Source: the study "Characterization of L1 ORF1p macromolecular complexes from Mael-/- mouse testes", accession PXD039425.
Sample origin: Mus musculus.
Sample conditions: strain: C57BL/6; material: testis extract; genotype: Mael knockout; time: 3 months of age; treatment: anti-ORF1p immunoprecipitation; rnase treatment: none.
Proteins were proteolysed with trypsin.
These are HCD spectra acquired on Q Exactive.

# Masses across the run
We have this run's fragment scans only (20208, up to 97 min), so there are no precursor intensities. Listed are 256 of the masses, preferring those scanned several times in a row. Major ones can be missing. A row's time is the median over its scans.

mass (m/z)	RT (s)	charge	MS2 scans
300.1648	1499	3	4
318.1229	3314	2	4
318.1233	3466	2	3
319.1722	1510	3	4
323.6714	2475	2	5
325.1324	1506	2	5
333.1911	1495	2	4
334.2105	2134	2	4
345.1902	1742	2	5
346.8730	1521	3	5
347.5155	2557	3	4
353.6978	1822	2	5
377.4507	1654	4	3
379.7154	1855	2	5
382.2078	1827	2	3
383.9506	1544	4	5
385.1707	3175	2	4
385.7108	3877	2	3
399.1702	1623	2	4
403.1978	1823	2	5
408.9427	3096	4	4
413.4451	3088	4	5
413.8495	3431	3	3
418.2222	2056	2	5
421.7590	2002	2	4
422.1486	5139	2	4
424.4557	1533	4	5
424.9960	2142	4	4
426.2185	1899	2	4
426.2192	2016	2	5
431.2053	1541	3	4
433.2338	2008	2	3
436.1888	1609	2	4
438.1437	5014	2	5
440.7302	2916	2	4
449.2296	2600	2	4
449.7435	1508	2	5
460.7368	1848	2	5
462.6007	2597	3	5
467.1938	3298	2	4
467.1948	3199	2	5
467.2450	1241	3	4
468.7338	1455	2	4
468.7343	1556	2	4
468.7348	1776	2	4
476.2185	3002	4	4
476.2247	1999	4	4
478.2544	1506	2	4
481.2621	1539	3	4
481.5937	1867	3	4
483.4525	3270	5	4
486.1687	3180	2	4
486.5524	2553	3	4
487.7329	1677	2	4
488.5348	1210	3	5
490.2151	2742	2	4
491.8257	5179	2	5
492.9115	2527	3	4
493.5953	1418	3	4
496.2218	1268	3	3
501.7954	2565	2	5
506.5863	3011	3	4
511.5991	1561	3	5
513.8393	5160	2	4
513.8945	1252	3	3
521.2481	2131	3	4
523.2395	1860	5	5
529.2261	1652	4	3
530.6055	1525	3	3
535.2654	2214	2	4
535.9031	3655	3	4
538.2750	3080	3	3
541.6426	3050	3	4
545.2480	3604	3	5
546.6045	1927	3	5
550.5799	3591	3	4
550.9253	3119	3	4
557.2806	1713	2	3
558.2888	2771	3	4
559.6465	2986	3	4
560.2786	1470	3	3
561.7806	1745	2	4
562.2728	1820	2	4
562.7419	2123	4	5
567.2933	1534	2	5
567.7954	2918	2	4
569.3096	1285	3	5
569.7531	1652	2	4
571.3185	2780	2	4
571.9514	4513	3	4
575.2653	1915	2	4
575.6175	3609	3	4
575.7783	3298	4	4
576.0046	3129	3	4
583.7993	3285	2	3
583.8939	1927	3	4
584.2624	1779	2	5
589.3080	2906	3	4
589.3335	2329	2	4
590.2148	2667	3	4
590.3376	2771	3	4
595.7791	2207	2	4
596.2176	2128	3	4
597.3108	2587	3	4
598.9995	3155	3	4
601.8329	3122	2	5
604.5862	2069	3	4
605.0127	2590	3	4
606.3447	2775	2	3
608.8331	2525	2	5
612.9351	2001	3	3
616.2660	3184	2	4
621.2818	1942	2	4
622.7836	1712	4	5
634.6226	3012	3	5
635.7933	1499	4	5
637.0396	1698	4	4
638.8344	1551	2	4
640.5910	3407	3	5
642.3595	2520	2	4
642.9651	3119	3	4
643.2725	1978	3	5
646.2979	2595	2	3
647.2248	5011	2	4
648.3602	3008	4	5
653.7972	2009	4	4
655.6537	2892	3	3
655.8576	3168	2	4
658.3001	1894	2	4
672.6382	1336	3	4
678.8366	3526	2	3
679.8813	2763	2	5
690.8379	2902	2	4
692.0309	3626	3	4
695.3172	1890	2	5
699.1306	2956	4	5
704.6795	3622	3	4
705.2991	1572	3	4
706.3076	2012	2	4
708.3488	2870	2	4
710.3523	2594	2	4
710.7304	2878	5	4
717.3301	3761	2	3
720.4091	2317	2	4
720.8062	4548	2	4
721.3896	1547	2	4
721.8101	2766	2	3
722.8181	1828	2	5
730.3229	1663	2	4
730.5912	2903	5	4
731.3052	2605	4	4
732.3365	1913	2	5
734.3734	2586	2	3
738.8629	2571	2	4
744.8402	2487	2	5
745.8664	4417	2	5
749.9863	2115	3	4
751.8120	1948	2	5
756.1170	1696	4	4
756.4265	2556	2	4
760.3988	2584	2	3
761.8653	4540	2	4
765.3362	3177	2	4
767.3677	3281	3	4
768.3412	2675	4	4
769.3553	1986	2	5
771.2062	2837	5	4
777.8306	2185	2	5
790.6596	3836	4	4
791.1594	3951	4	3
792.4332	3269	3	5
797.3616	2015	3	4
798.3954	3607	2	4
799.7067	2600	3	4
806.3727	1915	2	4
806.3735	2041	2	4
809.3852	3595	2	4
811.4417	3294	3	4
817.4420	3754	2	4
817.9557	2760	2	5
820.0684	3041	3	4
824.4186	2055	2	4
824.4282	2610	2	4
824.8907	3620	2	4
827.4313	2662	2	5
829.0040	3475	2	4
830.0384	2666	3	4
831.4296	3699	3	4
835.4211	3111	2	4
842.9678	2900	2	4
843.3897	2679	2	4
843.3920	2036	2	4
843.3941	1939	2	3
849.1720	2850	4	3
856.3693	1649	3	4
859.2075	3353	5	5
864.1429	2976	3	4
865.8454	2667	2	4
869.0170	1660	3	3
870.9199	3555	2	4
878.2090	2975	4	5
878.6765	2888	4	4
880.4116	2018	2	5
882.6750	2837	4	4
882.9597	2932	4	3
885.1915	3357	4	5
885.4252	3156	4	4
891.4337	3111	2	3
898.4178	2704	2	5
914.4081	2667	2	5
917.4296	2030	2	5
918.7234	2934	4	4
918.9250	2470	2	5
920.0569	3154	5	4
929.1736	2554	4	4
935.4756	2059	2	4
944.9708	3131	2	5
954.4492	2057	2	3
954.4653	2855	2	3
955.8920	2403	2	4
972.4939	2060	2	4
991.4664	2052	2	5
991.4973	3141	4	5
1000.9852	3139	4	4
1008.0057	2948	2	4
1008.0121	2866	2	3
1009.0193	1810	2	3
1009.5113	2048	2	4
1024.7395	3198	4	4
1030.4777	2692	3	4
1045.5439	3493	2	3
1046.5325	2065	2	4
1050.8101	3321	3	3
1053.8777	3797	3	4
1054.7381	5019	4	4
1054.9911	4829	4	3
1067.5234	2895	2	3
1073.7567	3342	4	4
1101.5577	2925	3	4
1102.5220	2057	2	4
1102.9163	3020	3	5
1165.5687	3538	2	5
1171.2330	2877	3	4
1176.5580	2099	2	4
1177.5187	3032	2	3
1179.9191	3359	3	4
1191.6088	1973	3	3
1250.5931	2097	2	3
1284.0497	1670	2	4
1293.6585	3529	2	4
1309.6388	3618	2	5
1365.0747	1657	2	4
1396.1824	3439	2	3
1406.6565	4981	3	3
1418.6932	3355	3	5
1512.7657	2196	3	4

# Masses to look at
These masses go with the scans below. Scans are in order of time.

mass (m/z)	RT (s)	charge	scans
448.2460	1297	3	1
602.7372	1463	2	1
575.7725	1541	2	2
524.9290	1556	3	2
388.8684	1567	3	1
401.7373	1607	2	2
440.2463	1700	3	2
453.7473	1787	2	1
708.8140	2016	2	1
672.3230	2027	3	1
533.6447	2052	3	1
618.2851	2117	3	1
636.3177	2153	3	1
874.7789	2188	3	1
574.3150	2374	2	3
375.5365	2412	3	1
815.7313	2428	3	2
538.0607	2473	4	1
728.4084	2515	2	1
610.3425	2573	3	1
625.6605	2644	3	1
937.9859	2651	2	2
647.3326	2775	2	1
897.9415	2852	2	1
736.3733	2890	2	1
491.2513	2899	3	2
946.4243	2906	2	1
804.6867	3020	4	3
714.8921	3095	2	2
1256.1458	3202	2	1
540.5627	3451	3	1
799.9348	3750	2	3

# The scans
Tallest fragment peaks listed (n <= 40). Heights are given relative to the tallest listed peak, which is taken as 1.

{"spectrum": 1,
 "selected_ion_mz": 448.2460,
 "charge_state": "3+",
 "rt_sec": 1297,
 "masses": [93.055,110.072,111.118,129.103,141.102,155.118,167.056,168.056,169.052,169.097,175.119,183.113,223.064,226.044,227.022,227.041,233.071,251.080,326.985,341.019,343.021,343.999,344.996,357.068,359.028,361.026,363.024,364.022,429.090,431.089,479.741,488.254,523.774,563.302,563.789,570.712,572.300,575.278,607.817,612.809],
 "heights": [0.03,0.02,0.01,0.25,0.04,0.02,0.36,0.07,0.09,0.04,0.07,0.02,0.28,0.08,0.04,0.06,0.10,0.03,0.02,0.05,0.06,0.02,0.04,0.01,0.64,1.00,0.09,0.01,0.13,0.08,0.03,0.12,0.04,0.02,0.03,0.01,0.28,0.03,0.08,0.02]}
Top hit: KAPAPFRPSSER, 0.99
Fragment matches: 572.300: y10++, 488.254: y8++, 607.817: y11++, 175.119: y1, 523.774: y9++, 479.741: y8-NH3++, 575.278: y5, 563.789: y10-NH3++, 183.113: b2-NH3

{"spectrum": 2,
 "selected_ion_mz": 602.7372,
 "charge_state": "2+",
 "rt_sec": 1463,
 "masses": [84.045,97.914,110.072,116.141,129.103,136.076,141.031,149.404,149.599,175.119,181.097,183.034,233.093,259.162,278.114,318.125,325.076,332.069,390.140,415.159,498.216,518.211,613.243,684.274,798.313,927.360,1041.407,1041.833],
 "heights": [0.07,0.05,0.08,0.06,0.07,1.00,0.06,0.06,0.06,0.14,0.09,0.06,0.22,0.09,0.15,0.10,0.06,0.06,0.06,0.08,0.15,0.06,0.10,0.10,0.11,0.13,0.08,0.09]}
Top hit: YNENADYC[Carbamidomethyl]R, 0.99
Fragment matches: 136.076: immonium Y, 498.216: y3, 278.114: b2, 175.119: y1, 927.360: y7, 798.313: y6, 318.125: y2-NH3, 613.243: y4, 684.274: y5, 1041.407: y8, 84.045: immonium E-H2O

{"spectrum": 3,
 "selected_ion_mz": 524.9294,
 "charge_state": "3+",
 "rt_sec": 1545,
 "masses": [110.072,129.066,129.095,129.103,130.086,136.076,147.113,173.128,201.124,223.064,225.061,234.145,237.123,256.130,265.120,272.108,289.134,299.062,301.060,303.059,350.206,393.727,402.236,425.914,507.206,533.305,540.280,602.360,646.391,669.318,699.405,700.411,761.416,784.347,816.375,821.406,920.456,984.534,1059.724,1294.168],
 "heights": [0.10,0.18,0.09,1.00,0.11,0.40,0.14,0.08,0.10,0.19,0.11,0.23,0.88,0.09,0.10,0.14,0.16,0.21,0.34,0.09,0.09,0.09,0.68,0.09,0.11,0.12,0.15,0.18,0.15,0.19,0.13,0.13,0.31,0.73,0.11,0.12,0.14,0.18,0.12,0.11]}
Top hit: AGGDC[Carbamidomethyl]KPTSPSLPASK, 0.99
Fragment matches: 129.103: y1-H2O, 402.236: y4, 234.145: y2, 129.066: b2, 984.534: y10, 147.113: y1, 699.405: y7, 130.086: y1-NH3, 350.206: y7++, 393.727: y8++, 256.130: internal PAS

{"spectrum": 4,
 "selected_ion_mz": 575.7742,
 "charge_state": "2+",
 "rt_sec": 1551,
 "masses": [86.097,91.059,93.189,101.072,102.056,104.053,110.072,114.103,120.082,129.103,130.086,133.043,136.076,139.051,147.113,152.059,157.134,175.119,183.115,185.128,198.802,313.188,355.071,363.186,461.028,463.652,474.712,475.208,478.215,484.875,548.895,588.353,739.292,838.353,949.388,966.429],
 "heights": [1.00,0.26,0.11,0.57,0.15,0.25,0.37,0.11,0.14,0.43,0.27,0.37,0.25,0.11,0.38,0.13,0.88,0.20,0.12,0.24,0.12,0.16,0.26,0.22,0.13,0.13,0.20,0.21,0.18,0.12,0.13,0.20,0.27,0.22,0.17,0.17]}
Top hit: AIQVC[Carbamidomethyl]TDSEK, 0.99
Fragment matches: 86.097: immonium L/I, 157.134: a2, 101.072: immonium Q, 129.103: y1-H2O, 147.113: y1, 133.043: immonium C(cam), 130.086: y1-NH3, 739.292: y6, 185.128: b2, 363.186: y3, 838.353: y7, 474.712: y8-H2O++, 478.215: y4, 949.388: y8-NH3, 966.429: y8, 313.188: b3, 102.056: immonium E

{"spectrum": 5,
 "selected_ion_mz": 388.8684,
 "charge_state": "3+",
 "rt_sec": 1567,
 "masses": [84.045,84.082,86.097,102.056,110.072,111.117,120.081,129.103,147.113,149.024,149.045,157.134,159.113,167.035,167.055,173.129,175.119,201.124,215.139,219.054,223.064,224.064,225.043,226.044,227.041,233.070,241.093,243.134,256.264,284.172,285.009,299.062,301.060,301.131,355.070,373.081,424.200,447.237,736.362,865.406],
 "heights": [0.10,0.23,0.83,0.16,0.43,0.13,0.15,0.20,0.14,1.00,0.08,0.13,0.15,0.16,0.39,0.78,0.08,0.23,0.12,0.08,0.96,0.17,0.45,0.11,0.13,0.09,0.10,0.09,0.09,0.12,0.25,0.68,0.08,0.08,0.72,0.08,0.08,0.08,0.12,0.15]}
Top hit: VSLESTTYHK, 0.99
Fragment matches: 86.097: immonium L/I, 110.072: immonium H, 84.082: immonium K-NH3, 129.103: y1-H2O, 102.056: immonium E, 865.406: y7, 159.113: a2, 147.113: y1, 284.172: y2, 736.362: y6, 84.045: immonium E-H2O, 424.200: y7-H2O++, 447.237: y3

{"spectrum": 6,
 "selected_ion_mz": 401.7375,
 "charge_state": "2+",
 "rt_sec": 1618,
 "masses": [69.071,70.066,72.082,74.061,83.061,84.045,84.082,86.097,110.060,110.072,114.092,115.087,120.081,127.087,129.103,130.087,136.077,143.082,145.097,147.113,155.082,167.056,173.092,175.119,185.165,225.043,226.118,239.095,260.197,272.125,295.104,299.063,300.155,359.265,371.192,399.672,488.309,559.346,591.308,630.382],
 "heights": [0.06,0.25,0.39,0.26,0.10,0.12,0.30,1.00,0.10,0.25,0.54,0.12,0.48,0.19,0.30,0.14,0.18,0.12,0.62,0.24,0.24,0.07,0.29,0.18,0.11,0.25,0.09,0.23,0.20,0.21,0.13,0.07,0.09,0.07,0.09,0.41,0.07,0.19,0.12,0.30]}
Top hit: ATAAEVLK, 0.99
Fragment matches: 86.097: immonium L/I, 145.097: a2, 72.082: immonium V, 84.082: immonium K-NH3, 129.103: y1-H2O, 630.382: y6, 173.092: b2, 74.061: immonium T, 155.082: b2-H2O, 147.113: y1, 272.125: internal AAE, 260.197: y2, 559.346: y5, 130.087: y1-NH3, 143.082: internal AA, 115.087: internal AA-CO, 84.045: immonium E-H2O, 371.192: internal AAEV, 226.118: b3-H2O, 300.155: internal AEV, 359.265: y3, 488.309: y4

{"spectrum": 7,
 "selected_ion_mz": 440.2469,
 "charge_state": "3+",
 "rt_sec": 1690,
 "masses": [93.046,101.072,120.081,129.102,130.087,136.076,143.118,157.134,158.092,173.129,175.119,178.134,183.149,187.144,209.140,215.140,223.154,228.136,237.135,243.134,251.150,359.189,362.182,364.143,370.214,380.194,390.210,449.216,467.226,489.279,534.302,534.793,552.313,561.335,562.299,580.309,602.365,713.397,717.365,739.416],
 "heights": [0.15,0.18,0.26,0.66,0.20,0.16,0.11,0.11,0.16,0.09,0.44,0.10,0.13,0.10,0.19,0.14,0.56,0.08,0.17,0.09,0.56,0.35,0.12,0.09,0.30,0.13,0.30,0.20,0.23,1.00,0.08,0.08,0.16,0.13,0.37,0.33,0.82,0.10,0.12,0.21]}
Top hit: HLESIHIVQSR, 0.99
Fragment matches: 489.279: y4, 602.365: y5, 251.150: b2, 223.154: a2, 175.119: y1, 562.299: b5-H2O, 359.189: b6++, 580.309: b5, 370.214: y6++, 390.210: y3, 467.226: b4, 739.416: y6, 449.216: b4-H2O, 101.072: immonium Q, 158.092: y1-NH3, 552.313: a5, 215.140: internal LE-CO, 380.194: b3, 362.182: b3-H2O, 717.365: b6, 243.134: internal LE, 534.793: y9++, 228.136: internal VQ

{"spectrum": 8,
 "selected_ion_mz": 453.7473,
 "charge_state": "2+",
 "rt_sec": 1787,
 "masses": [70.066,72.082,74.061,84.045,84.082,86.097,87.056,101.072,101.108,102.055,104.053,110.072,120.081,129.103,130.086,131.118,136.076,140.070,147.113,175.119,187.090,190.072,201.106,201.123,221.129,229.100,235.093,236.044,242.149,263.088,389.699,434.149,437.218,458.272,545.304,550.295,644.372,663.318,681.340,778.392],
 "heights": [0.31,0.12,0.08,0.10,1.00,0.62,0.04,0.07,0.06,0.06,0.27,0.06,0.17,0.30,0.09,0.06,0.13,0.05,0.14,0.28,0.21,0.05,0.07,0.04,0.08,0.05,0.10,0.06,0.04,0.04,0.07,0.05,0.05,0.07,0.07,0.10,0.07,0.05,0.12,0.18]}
Top hit: KPMLFDR, 0.99
Fragment matches: 84.082: immonium K-NH3, 86.097: immonium L/I, 70.066: immonium P, 175.119: y1, 104.053: immonium M, 778.392: y6, 120.081: immonium F, 681.340: y5, 550.295: y4, 201.106: internal PM-CO, 389.699: y6++, 101.108: a1, 229.100: internal PM, 437.218: y3

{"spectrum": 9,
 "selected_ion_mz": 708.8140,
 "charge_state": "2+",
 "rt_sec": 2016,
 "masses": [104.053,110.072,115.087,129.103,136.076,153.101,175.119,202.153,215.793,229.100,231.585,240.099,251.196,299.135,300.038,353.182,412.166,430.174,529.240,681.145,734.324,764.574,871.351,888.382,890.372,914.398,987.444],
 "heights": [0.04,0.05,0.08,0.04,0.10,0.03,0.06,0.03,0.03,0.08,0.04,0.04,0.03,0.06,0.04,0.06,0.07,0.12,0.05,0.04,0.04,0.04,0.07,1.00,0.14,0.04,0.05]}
Top hit: SGGPMVPGC[Carbamidomethyl]GPNMR, 0.90
Fragment matches: 888.382: y8, 430.174: b5, 229.100: internal PM, 412.166: b5-H2O, 871.351: y8-NH3, 299.135: b4, 175.119: y1, 987.444: y9, 529.240: b6, 104.053: immonium M

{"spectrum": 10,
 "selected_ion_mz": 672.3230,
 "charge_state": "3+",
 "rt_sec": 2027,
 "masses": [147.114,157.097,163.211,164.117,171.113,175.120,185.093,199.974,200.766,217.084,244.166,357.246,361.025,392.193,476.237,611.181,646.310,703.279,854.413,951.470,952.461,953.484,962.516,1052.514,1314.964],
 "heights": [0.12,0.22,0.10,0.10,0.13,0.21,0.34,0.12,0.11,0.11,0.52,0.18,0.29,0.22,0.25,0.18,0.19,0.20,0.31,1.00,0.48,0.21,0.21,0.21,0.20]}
Top hit: SPTNSSEIFTPAHEENVR, 0.90
Fragment matches: 951.470: y8, 185.093: b2, 854.413: y7, 476.237: y8++, 392.193: y6++, 157.097: a2, 175.120: y1, 1052.514: y9, 646.310: y5, 217.084: internal SE

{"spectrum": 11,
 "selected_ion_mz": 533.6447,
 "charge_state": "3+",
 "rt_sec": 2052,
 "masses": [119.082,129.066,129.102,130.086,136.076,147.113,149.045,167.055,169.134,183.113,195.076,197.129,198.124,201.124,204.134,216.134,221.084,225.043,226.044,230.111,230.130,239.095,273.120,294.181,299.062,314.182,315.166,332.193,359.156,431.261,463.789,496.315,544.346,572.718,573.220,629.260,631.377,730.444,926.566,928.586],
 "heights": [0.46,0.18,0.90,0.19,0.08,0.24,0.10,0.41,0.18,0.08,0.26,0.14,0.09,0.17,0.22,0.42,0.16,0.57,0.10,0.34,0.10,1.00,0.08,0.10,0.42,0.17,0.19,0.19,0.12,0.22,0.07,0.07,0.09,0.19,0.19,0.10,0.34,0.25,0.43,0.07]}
Top hit: TQEVSKPVVSLVQGK, 0.99
Fragment matches: 129.102: y1-H2O, 926.566: y9, 216.134: y4++, 230.111: b2, 631.377: y6, 730.444: y7, 147.113: y1, 431.261: y4, 204.134: y2, 332.193: y3, 315.166: y3-NH3, 130.086: y1-NH3, 314.182: y3-H2O, 359.156: b3, 544.346: y5, 496.315: internal PVVSL, 463.789: y9++

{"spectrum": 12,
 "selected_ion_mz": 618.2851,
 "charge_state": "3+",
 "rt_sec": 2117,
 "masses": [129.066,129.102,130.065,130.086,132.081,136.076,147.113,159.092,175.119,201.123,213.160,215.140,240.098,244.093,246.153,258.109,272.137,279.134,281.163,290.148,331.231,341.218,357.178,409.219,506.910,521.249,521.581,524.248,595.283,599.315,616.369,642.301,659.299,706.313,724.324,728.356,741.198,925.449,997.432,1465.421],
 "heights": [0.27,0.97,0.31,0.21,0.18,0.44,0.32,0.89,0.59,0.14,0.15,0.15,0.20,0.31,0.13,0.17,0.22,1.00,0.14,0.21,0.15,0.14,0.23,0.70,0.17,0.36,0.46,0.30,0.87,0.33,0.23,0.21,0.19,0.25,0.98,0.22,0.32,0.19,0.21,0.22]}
Top hit: KQENVEQSWEADYAR, 0.99
Fragment matches: 724.324: y6, 159.092: immonium W, 595.283: y5, 409.219: y3, 175.119: y1, 136.076: immonium Y, 599.315: b5, 244.093: internal EN, 524.248: y4, 706.313: y6-H2O, 357.178: internal VEQ, 728.356: b6, 997.432: y8, 240.098: internal QE-H2O, 258.109: internal QE, 246.153: y2

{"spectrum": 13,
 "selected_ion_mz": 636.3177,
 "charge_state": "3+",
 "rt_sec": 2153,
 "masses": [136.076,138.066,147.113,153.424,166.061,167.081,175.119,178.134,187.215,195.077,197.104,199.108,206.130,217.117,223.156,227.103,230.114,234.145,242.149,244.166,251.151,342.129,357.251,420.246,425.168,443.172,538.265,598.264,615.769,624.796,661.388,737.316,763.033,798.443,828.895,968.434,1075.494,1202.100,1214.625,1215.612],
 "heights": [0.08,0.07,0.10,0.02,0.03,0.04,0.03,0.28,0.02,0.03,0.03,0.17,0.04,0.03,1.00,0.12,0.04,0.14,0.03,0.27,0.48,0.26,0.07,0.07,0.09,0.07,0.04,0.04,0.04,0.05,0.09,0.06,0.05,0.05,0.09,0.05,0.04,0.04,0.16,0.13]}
Top hit: HIPEDTPDGFHLQSVSK, 0.90
Fragment matches: 223.156: a2, 251.151: b2, 342.129: internal PED, 199.108: internal TP, 1214.625: y11, 234.145: y2, 227.103: internal PE, 147.113: y1, 828.895: y15++, 661.388: y6, 420.246: y4, 798.443: y7, 242.149: internal LQ, 217.117: y2-NH3

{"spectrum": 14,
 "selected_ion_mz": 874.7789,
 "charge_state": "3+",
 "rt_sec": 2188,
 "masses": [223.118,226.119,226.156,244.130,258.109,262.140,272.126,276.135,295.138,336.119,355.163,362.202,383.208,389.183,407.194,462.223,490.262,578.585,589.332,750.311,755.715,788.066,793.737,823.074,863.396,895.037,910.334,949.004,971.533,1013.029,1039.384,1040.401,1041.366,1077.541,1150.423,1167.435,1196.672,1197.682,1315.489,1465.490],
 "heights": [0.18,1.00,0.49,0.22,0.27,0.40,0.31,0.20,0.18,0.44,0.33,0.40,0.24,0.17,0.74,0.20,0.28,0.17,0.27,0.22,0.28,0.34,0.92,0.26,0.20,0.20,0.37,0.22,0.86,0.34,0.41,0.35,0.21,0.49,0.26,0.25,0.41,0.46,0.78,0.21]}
Top hit: VGSPQEEQNVQETPKPWVVQSQK, 0.90
Fragment matches: 226.119: b3-H2O, 793.737: y20+++, 971.533: y8, 1077.541: y18++, 1197.682: y10 isotope, 1196.672: y10, 362.202: y3, 1013.029: y17++, 355.163: internal PQE, 490.262: y4, 589.332: y5, 383.208: internal PWV, 244.130: b3

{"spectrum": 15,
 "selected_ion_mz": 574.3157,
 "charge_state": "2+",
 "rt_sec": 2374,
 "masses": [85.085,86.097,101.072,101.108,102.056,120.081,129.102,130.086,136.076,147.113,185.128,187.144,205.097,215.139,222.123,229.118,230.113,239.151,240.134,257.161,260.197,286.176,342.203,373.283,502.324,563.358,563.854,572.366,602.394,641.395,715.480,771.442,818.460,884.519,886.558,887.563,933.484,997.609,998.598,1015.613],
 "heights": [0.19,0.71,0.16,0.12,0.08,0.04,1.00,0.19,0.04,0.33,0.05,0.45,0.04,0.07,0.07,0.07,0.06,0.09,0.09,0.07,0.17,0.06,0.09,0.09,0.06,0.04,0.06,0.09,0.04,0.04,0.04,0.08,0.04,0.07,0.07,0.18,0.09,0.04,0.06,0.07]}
Top hit: TLDSLEQTIK, 0.90
Fragment matches: 129.102: y1-H2O, 86.097: immonium L/I, 187.144: a2, 147.113: y1, 130.086: y1-NH3, 260.197: y2, 101.072: immonium Q, 101.108: immonium K, 933.484: y8, 102.056: immonium E, 215.139: b2, 818.460: y7

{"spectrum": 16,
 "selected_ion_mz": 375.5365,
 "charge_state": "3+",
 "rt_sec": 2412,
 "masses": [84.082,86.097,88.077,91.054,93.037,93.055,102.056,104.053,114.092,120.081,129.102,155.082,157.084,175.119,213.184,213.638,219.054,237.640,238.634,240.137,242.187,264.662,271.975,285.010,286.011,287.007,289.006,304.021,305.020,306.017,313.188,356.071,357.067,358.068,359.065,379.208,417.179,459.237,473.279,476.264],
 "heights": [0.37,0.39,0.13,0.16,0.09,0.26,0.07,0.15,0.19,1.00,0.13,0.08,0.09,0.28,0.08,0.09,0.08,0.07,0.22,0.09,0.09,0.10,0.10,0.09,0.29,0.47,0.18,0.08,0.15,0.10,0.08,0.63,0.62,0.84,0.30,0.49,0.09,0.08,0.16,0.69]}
Top hit: LKEMFPGFR, 0.95
Fragment matches: 120.081: immonium F, 476.264: y4, 379.208: y3, 86.097: immonium L/I, 84.082: immonium K-NH3, 175.119: y1, 238.634: y4++, 104.053: immonium M, 242.187: b2, 459.237: y4-NH3, 102.056: immonium E

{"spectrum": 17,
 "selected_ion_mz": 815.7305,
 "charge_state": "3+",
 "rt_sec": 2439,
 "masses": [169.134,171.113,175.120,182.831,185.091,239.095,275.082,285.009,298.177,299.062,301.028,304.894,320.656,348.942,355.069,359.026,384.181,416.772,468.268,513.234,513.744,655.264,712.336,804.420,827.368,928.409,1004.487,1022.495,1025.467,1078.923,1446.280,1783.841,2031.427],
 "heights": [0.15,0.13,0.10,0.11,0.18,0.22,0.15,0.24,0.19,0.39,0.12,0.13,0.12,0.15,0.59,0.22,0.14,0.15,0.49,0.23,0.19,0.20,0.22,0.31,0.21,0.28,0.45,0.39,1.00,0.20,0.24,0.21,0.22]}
Top hit: VPHLEEVMSPVTTPTDEDVGHR, 0.90
Fragment matches: 1025.467: y9, 468.268: y4, 1004.487: b9-H2O, 1022.495: b9, 804.420: b7, 928.409: y8, 513.234: y9++, 712.336: y6, 827.368: y7, 298.177: internal PVT, 185.091: internal SP, 169.134: a2, 175.120: y1

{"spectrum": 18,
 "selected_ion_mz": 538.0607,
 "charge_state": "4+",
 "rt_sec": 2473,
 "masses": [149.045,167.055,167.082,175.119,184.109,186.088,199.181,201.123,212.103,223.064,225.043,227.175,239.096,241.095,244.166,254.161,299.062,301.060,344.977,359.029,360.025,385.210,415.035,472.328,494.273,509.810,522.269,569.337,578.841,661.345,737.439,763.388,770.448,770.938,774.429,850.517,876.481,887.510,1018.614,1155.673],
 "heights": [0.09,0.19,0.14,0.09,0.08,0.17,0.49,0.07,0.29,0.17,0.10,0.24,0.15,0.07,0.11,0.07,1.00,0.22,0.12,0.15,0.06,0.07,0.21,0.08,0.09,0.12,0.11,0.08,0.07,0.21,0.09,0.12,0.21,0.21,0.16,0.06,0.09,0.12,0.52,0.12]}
Top hit: LIATPNPTSVHPALGAHLIAR, 0.90
Fragment matches: 1018.614: y10, 199.181: a2, 227.175: b2, 770.448: y15++, 1155.673: y11, 509.810: y10++, 522.269: internal PTSVH, 175.119: y1, 737.439: y7, 472.328: y4, 385.210: internal PTSV, 850.517: y8

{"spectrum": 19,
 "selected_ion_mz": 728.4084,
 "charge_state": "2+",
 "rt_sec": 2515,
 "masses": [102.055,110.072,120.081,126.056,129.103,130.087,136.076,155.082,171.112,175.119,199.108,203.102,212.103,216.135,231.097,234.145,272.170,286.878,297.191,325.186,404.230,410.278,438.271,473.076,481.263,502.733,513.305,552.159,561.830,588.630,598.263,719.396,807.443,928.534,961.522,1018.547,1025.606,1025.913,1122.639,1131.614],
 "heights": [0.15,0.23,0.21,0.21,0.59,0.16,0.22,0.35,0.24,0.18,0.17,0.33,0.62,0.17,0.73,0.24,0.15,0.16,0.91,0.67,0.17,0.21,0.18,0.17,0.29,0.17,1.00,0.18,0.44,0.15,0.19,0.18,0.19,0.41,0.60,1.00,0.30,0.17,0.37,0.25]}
Top hit: PGGLLGPGPGPGLNPR, 0.99
Fragment matches: 1018.547: y11, 297.191: a4, 325.186: b4, 212.103: b3, 961.522: y10, 155.082: b2, 481.263: y10++, 1131.614: y12, 410.278: a5, 807.443: y8, 438.271: b5, 719.396: prec-H2O++, 175.119: y1, 404.230: y8++, 272.170: y2

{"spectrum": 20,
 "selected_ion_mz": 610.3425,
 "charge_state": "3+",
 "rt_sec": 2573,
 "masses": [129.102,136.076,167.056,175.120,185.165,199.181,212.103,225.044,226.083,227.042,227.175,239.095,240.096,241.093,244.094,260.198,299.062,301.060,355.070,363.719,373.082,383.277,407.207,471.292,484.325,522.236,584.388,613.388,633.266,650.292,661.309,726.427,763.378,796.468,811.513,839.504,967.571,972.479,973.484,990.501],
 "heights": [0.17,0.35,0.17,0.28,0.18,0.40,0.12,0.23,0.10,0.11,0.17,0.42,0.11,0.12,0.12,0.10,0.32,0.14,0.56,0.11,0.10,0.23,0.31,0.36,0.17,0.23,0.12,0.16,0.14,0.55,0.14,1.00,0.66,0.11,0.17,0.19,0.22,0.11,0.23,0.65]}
Top hit: RILTQNIQVIQDTMR, 0.99
Fragment matches: 726.427: b6, 763.378: y6, 990.501: y8, 650.292: y5, 199.181: internal IL-CO, 407.207: y3, 175.120: y1, 522.236: y4, 973.484: y8-NH3, 383.277: b3, 967.571: b8, 839.504: b7, 484.325: b4, 811.513: a7, 227.175: internal IL, 633.266: y5-NH3, 244.094: internal QD, 363.719: b6++

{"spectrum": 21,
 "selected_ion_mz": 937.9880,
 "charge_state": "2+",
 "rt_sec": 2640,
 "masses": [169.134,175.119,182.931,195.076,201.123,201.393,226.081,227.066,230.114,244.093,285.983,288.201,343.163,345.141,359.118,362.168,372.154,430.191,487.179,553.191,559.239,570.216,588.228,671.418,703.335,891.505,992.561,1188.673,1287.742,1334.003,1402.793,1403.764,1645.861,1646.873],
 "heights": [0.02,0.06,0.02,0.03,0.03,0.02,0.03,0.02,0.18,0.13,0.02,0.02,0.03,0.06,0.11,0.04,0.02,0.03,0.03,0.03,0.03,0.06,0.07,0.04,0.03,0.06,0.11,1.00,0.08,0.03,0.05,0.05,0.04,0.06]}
Top hit: TQDQDVPVTGYGQVVLR, 0.99
Fragment matches: 1188.673: y11, 230.114: b2, 244.093: internal QD, 992.561: y9, 359.118: internal DQD, 1287.742: y12, 588.228: b5, 175.119: y1, 345.141: b3, 891.505: y8, 1646.873: y15 isotope, 570.216: b5-H2O, 671.418: y6, 1645.861: y15, 487.179: internal QDQD, 343.163: internal QDV, 201.123: internal VT, 372.154: internal QDQ, 288.201: y2

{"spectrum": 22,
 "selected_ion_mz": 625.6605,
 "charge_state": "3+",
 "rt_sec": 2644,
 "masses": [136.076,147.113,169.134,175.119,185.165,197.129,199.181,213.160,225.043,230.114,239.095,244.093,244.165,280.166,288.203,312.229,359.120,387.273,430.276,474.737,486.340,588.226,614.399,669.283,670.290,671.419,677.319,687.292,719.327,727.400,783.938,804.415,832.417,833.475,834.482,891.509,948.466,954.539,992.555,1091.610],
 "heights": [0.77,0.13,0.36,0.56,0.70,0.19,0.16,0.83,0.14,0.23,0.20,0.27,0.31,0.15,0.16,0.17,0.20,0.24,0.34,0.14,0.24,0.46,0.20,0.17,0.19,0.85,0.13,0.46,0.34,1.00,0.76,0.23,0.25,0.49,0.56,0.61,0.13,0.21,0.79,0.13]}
Same neutral mass as scan 21, in a different charge state and at about the same time. Shared peaks include scan 21's b2, b5, y1, y2, y6, y8 and y9.
Top hit: TQDQDVPVTGYGQVVLR, 0.99
Fragment matches: 671.419: y6, 213.160: internal VL, 992.555: y9, 136.076: immonium Y, 185.165: internal VL-CO, 891.509: y8, 175.119: y1, 834.482: y7, 687.292: b6, 588.226: b5, 169.134: internal VP-CO, 244.093: internal QD, 486.340: y4, 387.273: y3, 230.114: b2, 359.120: internal DQD, 614.399: y5, 197.129: internal VP, 312.229: internal VVL, 669.283: b6-H2O, 288.203: y2, 1091.610: y10

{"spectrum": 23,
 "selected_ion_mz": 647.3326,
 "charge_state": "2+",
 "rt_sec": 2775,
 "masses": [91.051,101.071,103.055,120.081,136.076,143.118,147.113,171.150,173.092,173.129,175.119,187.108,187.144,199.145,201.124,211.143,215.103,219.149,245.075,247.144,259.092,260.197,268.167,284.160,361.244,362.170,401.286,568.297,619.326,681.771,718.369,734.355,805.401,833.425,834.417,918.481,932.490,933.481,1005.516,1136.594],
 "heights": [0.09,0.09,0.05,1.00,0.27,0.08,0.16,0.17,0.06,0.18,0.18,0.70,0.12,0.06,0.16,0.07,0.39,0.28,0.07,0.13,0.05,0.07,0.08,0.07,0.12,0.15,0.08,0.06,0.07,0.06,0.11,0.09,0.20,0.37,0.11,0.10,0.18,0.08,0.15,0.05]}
Top hit: DVFVVDEETLK, 0.99
Fragment matches: 120.081: immonium F, 187.108: a2, 215.103: b2, 833.425: y7, 219.149: internal VF-CO, 932.490: y8, 171.150: internal VV-CO, 147.113: y1, 362.170: b3, 247.144: internal VF, 361.244: y3, 734.355: y6, 260.197: y2, 245.075: internal DE, 619.326: y5, 199.145: internal VV, 259.092: internal EE

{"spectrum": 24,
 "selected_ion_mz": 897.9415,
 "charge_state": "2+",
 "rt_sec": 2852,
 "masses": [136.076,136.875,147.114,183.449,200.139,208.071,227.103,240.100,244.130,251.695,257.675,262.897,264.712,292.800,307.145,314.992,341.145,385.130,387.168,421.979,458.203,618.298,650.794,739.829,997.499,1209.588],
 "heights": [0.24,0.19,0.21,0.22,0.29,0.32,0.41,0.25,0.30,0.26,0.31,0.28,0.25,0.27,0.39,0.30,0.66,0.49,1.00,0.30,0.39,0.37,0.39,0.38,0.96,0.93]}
Top hit: [Gln->pyro-Glu]-QQFAKPDPLNSEYFK, 0.90
Fragment matches: 387.168: b3, 997.499: y8, 1209.588: b11, 458.203: b4, 240.100: b2, 136.076: immonium Y, 147.114: y1

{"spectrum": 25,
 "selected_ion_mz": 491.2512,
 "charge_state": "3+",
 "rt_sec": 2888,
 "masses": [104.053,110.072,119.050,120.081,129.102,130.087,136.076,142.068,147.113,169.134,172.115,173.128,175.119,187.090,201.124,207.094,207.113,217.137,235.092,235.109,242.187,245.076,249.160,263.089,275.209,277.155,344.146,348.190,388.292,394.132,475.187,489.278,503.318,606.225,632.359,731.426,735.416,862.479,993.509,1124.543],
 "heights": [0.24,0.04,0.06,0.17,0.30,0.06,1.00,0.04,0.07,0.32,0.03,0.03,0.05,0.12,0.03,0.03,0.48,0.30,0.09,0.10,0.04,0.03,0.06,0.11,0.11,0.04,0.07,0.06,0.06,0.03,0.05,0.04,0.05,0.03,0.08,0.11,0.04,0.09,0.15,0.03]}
Top hit: AYLMMMVEDIKK, 0.99
Fragment matches: 136.076: immonium Y, 207.113: a2, 129.102: y1-H2O, 104.053: immonium M, 993.509: y8, 263.089: internal MM, 731.426: y6, 275.209: y2, 235.109: b2, 235.092: internal MM-CO, 862.479: y7, 632.359: y5, 344.146: internal VED, 147.113: y1, 388.292: y3, 249.160: internal YL-CO, 130.087: y1-NH3, 348.190: b3, 503.318: y4, 475.187: internal MVED, 242.187: internal IK, 277.155: internal YL, 1124.543: y9, 245.076: internal ED

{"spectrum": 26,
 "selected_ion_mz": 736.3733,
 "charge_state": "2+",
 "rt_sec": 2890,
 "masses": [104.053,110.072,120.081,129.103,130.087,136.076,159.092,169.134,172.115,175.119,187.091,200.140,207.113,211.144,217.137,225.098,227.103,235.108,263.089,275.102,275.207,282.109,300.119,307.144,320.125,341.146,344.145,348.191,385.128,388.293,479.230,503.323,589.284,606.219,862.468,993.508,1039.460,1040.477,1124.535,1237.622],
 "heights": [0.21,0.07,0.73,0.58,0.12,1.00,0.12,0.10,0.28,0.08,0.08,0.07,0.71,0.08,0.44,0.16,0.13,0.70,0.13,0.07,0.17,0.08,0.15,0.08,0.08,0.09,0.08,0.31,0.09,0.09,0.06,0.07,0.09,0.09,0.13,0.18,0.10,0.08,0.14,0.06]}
The same neutral mass as scan 25, in a different charge state and at about the same time. The peaks in common include that scan's b2, b3, y2, y3, y4, y7, y8 and y9.
Top hit: AYLMMMVEDIKK, 0.99
Fragment matches: 136.076: immonium Y, 207.113: a2, 235.108: b2, 129.103: y1-H2O, 348.191: b3, 104.053: immonium M, 993.508: y8, 275.207: y2, 1124.535: y9, 862.468: y7, 263.089: internal MM, 130.087: y1-NH3, 388.293: y3, 344.145: internal VED, 503.323: y4, 1237.622: y10, 479.230: b4

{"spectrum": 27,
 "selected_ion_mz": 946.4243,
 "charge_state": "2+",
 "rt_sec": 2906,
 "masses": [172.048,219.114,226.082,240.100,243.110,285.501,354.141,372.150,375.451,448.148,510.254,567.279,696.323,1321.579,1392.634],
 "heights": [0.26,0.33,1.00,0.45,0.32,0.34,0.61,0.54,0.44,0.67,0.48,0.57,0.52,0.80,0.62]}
Top hit: ENQQAFESYVEGSFEK, 0.90
Fragment matches: 226.082: b2-H2O, 1321.579: y11, 1392.634: y12, 354.141: b3-H2O, 567.279: y5, 372.150: b3, 696.323: y6, 510.254: y4, 219.114: internal AF, 243.110: internal NQ

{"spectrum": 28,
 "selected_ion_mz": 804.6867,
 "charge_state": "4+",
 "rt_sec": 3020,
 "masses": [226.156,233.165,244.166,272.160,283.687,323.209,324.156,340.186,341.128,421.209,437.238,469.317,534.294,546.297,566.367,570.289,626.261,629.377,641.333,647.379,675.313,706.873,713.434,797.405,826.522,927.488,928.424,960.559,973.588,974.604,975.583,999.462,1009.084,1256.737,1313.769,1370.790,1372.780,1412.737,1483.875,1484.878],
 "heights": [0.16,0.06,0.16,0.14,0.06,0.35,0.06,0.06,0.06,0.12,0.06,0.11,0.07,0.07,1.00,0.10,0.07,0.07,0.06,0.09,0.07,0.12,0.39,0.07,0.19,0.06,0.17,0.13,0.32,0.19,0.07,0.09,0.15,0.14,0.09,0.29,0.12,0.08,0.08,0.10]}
Top hit: none found

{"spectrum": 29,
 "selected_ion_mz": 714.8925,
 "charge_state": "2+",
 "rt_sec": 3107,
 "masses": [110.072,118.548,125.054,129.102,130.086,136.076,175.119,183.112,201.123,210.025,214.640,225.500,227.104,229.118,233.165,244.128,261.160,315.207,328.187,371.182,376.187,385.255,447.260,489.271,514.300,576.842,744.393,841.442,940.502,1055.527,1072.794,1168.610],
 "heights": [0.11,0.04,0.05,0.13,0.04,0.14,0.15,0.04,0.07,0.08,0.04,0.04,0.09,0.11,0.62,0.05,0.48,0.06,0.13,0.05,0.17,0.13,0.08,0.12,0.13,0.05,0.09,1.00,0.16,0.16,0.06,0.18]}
Top hit: LFLDVPTEEPLR, 0.99
Fragment matches: 841.442: y7, 233.165: a2, 261.160: b2, 1168.610: y10, 376.187: internal FLD, 940.502: y8, 1055.527: y9, 175.119: y1, 328.187: internal LDV, 385.255: y3, 514.300: y4, 489.271: b4, 229.118: internal LD, 227.104: internal EP, 744.393: y6, 201.123: internal LD-CO

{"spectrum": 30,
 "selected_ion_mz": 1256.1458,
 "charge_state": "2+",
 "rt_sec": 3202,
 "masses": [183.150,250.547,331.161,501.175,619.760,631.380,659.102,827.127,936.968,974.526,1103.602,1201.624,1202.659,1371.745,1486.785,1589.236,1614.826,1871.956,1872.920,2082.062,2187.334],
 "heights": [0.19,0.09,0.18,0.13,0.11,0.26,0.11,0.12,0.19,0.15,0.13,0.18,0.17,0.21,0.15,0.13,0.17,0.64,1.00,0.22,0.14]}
Top hit: VTTGAPIPC[Carbamidomethyl]GADAVVQVEDTELIR, 0.90
Fragment matches: 631.380: y5, 2082.062: y19, 1371.745: y12, 331.161: internal TTGA, 1201.624: y10, 1614.826: y15, 1486.785: y13, 974.526: y8, 501.175: internal PC[Carbamidomethyl]GAD

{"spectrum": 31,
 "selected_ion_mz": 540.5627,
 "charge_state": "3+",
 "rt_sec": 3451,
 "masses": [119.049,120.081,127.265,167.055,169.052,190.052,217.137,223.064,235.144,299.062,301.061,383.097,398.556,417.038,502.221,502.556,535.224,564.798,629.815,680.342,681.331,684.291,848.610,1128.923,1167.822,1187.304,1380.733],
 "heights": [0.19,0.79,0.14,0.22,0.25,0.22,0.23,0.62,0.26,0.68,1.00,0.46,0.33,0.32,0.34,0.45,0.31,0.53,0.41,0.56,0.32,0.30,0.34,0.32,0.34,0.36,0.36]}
Top hit: no reliable match

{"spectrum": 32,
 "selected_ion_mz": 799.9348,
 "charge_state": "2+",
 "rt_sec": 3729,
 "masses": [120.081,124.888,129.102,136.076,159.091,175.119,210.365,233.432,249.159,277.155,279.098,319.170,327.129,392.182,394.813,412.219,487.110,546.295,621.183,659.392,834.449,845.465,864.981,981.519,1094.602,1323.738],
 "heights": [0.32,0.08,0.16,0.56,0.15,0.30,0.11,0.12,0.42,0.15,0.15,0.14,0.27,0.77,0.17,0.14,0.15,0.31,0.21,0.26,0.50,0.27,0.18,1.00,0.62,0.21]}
Top hit: LYDLLFTNSPFLR, 0.99
Fragment matches: 981.519: y8, 392.182: b3, 1094.602: y9, 136.076: immonium Y, 834.449: y7, 249.159: a2, 120.081: immonium F, 175.119: y1, 279.098: internal YD, 277.155: b2

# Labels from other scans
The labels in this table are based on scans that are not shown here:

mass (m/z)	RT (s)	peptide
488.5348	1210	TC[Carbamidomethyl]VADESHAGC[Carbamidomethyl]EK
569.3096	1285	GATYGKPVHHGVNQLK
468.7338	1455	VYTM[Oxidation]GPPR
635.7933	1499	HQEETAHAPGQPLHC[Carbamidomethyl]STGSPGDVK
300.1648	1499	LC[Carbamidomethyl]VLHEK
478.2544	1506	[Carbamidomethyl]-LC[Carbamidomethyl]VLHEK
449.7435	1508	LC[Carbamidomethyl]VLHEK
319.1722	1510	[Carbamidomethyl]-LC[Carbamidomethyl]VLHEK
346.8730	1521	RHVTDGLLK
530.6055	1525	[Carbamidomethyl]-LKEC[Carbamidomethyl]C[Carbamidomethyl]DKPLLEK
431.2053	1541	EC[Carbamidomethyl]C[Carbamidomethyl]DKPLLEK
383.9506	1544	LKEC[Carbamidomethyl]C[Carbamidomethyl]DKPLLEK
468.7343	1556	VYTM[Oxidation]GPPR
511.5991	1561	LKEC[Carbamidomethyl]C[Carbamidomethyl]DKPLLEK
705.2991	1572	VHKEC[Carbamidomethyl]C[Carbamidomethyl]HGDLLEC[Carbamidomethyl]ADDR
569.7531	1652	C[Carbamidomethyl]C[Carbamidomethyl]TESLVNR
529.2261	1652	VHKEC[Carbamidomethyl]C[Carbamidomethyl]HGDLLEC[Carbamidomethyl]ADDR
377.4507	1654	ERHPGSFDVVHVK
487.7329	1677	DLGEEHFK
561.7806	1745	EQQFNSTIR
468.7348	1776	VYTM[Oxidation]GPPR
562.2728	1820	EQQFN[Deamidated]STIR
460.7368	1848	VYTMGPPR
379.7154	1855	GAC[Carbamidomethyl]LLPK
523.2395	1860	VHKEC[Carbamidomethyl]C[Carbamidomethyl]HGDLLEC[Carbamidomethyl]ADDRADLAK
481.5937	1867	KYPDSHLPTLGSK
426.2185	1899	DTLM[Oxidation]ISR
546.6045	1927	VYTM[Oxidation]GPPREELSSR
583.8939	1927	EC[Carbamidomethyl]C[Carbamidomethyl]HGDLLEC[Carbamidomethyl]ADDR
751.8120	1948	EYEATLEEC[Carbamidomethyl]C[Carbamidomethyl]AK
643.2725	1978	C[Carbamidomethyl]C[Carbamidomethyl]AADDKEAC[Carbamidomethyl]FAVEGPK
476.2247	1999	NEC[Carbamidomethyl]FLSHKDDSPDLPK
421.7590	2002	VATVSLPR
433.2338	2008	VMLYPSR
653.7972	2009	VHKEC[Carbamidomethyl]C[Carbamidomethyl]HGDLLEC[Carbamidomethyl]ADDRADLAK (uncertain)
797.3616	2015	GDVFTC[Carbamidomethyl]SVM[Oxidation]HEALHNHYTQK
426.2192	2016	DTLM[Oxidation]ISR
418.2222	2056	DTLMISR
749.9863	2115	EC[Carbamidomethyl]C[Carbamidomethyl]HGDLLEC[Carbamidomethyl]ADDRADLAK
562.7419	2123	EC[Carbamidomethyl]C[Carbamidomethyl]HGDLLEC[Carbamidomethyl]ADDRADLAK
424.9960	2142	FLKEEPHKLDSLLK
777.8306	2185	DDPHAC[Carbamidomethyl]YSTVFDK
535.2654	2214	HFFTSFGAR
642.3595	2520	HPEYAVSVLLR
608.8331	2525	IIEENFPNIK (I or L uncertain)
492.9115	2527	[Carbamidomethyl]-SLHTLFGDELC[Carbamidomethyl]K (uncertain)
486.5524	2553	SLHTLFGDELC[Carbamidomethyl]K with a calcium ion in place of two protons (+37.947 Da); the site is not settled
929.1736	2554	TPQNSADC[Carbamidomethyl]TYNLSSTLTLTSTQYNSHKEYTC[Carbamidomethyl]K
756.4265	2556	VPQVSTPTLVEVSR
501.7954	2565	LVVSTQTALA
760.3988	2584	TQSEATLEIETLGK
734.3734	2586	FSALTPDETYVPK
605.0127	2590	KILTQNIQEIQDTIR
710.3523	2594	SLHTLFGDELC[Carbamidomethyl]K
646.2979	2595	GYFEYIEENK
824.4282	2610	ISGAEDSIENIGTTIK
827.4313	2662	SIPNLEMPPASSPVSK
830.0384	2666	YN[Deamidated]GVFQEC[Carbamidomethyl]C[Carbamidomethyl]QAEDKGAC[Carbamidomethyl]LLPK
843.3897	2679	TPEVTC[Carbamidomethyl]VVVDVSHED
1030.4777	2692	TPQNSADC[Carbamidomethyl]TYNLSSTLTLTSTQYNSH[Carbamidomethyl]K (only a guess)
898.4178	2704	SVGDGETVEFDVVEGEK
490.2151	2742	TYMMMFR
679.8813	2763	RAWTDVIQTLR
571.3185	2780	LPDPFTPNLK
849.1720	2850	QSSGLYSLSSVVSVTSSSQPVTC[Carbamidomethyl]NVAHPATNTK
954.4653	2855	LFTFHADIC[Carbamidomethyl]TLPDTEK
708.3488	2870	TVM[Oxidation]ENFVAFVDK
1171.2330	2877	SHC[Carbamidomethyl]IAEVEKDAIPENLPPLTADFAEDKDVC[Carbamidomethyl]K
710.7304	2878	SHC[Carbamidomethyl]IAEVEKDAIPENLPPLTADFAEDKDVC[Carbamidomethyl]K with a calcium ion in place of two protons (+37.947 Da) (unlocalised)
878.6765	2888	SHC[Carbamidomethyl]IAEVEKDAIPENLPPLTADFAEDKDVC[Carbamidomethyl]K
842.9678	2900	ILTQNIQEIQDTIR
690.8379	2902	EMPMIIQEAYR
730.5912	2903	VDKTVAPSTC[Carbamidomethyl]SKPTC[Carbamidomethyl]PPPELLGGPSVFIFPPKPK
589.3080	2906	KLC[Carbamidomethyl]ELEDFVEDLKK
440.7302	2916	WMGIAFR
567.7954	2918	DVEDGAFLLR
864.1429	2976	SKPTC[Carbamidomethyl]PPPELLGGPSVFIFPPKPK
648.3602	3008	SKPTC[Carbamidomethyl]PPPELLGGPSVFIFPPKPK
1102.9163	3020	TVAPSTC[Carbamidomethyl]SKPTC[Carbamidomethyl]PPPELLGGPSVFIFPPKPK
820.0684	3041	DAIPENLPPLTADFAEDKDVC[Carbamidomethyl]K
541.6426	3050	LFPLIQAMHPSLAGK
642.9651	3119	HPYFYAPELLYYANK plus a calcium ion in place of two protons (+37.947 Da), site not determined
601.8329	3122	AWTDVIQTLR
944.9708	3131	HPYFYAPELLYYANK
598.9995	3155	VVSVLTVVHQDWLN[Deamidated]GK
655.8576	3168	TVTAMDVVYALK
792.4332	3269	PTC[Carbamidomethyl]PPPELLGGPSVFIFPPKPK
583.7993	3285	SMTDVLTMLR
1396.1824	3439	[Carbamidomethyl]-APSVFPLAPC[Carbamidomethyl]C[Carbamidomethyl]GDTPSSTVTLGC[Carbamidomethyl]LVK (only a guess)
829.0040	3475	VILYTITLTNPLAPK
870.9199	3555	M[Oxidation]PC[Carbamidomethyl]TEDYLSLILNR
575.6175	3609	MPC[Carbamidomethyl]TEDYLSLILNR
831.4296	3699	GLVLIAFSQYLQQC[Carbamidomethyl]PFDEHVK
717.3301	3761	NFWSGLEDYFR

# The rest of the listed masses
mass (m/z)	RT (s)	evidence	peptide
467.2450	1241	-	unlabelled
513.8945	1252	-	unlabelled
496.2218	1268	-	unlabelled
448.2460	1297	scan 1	KAPAPFRPSSER
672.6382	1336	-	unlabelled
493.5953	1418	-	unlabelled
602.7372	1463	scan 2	YNENADYC[Carbamidomethyl]R
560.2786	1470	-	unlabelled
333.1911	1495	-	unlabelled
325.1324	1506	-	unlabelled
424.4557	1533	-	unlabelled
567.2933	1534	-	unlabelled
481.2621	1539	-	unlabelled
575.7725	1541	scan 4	AIQVC[Carbamidomethyl]TDSEK
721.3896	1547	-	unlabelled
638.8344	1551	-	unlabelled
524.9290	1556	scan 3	AGGDC[Carbamidomethyl]KPTSPSLPASK
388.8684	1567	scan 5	VSLESTTYHK
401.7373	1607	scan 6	ATAAEVLK
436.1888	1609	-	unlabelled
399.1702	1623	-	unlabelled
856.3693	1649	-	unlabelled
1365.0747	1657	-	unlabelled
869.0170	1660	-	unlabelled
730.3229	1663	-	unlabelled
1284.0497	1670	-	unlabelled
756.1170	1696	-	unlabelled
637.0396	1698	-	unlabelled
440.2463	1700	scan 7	HLESIHIVQSR
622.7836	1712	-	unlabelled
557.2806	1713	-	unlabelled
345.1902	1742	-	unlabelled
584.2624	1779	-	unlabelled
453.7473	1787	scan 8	KPMLFDR
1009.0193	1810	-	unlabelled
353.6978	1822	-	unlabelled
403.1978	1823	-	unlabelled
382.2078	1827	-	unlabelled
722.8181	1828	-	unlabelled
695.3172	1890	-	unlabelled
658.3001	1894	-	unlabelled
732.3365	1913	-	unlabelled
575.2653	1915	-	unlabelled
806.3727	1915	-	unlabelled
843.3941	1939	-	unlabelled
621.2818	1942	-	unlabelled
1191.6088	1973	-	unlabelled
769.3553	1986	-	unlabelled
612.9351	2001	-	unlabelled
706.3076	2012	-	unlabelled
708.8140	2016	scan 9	SGGPMVPGC[Carbamidomethyl]GPNMR
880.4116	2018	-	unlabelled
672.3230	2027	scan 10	SPTNSSEIFTPAHEENVR
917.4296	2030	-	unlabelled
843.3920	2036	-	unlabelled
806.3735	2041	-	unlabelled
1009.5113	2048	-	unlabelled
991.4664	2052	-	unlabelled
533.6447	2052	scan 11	TQEVSKPVVSLVQGK
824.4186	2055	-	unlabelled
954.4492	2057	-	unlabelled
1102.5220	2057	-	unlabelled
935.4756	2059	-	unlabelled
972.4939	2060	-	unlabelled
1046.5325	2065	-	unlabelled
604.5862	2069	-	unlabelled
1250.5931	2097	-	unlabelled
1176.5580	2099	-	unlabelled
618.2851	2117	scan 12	KQENVEQSWEADYAR
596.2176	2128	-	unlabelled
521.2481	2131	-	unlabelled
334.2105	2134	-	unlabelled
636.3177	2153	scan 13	HIPEDTPDGFHLQSVSK
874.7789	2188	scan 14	VGSPQEEQNVQETPKPWVVQSQK
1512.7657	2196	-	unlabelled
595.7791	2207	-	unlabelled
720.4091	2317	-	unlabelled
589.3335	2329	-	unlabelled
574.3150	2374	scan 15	TLDSLEQTIK
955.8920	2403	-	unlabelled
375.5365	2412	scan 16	LKEMFPGFR
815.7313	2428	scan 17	VPHLEEVMSPVTTPTDEDVGHR
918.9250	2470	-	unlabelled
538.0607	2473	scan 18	LIATPNPTSVHPALGAHLIAR
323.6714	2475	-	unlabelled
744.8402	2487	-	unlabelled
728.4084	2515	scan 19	PGGLLGPGPGPGLNPR
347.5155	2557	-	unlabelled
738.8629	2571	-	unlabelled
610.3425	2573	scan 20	RILTQNIQVIQDTMR
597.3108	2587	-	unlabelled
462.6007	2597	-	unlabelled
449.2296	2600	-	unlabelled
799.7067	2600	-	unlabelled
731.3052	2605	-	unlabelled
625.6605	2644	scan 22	TQDQDVPVTGYGQVVLR
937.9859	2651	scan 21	TQDQDVPVTGYGQVVLR
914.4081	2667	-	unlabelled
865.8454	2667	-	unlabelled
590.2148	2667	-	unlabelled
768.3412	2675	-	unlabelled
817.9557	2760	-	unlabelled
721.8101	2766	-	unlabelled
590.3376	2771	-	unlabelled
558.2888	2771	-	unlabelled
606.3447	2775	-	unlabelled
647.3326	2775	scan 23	DVFVVDEETLK
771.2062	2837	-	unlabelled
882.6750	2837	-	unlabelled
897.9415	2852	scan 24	[Gln->pyro-Glu]-QQFAKPDPLNSEYFK
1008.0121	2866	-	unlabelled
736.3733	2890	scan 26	AYLMMMVEDIKK
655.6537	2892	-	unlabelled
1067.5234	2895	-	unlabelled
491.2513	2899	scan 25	AYLMMMVEDIKK
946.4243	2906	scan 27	ENQQAFESYVEGSFEK
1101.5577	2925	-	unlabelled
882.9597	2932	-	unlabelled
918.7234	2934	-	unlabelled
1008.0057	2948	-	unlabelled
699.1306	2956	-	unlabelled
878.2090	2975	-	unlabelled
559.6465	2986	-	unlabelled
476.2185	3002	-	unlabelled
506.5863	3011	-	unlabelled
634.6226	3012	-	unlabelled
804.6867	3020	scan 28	unlabelled
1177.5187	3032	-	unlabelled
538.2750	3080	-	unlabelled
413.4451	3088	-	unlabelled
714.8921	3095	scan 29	LFLDVPTEEPLR
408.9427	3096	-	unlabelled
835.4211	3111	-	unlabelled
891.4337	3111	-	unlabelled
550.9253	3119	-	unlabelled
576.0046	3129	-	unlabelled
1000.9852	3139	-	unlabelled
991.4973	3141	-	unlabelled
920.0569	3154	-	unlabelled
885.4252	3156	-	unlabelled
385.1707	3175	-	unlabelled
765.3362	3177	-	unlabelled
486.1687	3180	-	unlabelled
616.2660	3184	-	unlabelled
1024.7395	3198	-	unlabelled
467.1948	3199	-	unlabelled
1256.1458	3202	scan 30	VTTGAPIPC[Carbamidomethyl]GADAVVQVEDTELIR
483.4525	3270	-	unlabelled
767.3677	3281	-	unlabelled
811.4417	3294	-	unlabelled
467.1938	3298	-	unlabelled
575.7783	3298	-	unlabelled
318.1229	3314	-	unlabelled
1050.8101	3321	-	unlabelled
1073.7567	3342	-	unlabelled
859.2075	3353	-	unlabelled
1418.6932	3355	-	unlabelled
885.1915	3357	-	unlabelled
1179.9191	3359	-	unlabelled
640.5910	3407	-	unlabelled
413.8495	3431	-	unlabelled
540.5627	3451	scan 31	unlabelled
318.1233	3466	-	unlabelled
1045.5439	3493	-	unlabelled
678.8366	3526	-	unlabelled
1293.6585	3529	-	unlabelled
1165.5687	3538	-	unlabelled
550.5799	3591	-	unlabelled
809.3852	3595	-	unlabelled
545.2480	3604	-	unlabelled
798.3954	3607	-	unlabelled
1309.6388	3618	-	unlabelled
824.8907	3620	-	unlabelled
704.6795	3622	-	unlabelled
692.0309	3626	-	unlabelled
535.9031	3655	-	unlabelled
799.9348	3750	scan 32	LYDLLFTNSPFLR
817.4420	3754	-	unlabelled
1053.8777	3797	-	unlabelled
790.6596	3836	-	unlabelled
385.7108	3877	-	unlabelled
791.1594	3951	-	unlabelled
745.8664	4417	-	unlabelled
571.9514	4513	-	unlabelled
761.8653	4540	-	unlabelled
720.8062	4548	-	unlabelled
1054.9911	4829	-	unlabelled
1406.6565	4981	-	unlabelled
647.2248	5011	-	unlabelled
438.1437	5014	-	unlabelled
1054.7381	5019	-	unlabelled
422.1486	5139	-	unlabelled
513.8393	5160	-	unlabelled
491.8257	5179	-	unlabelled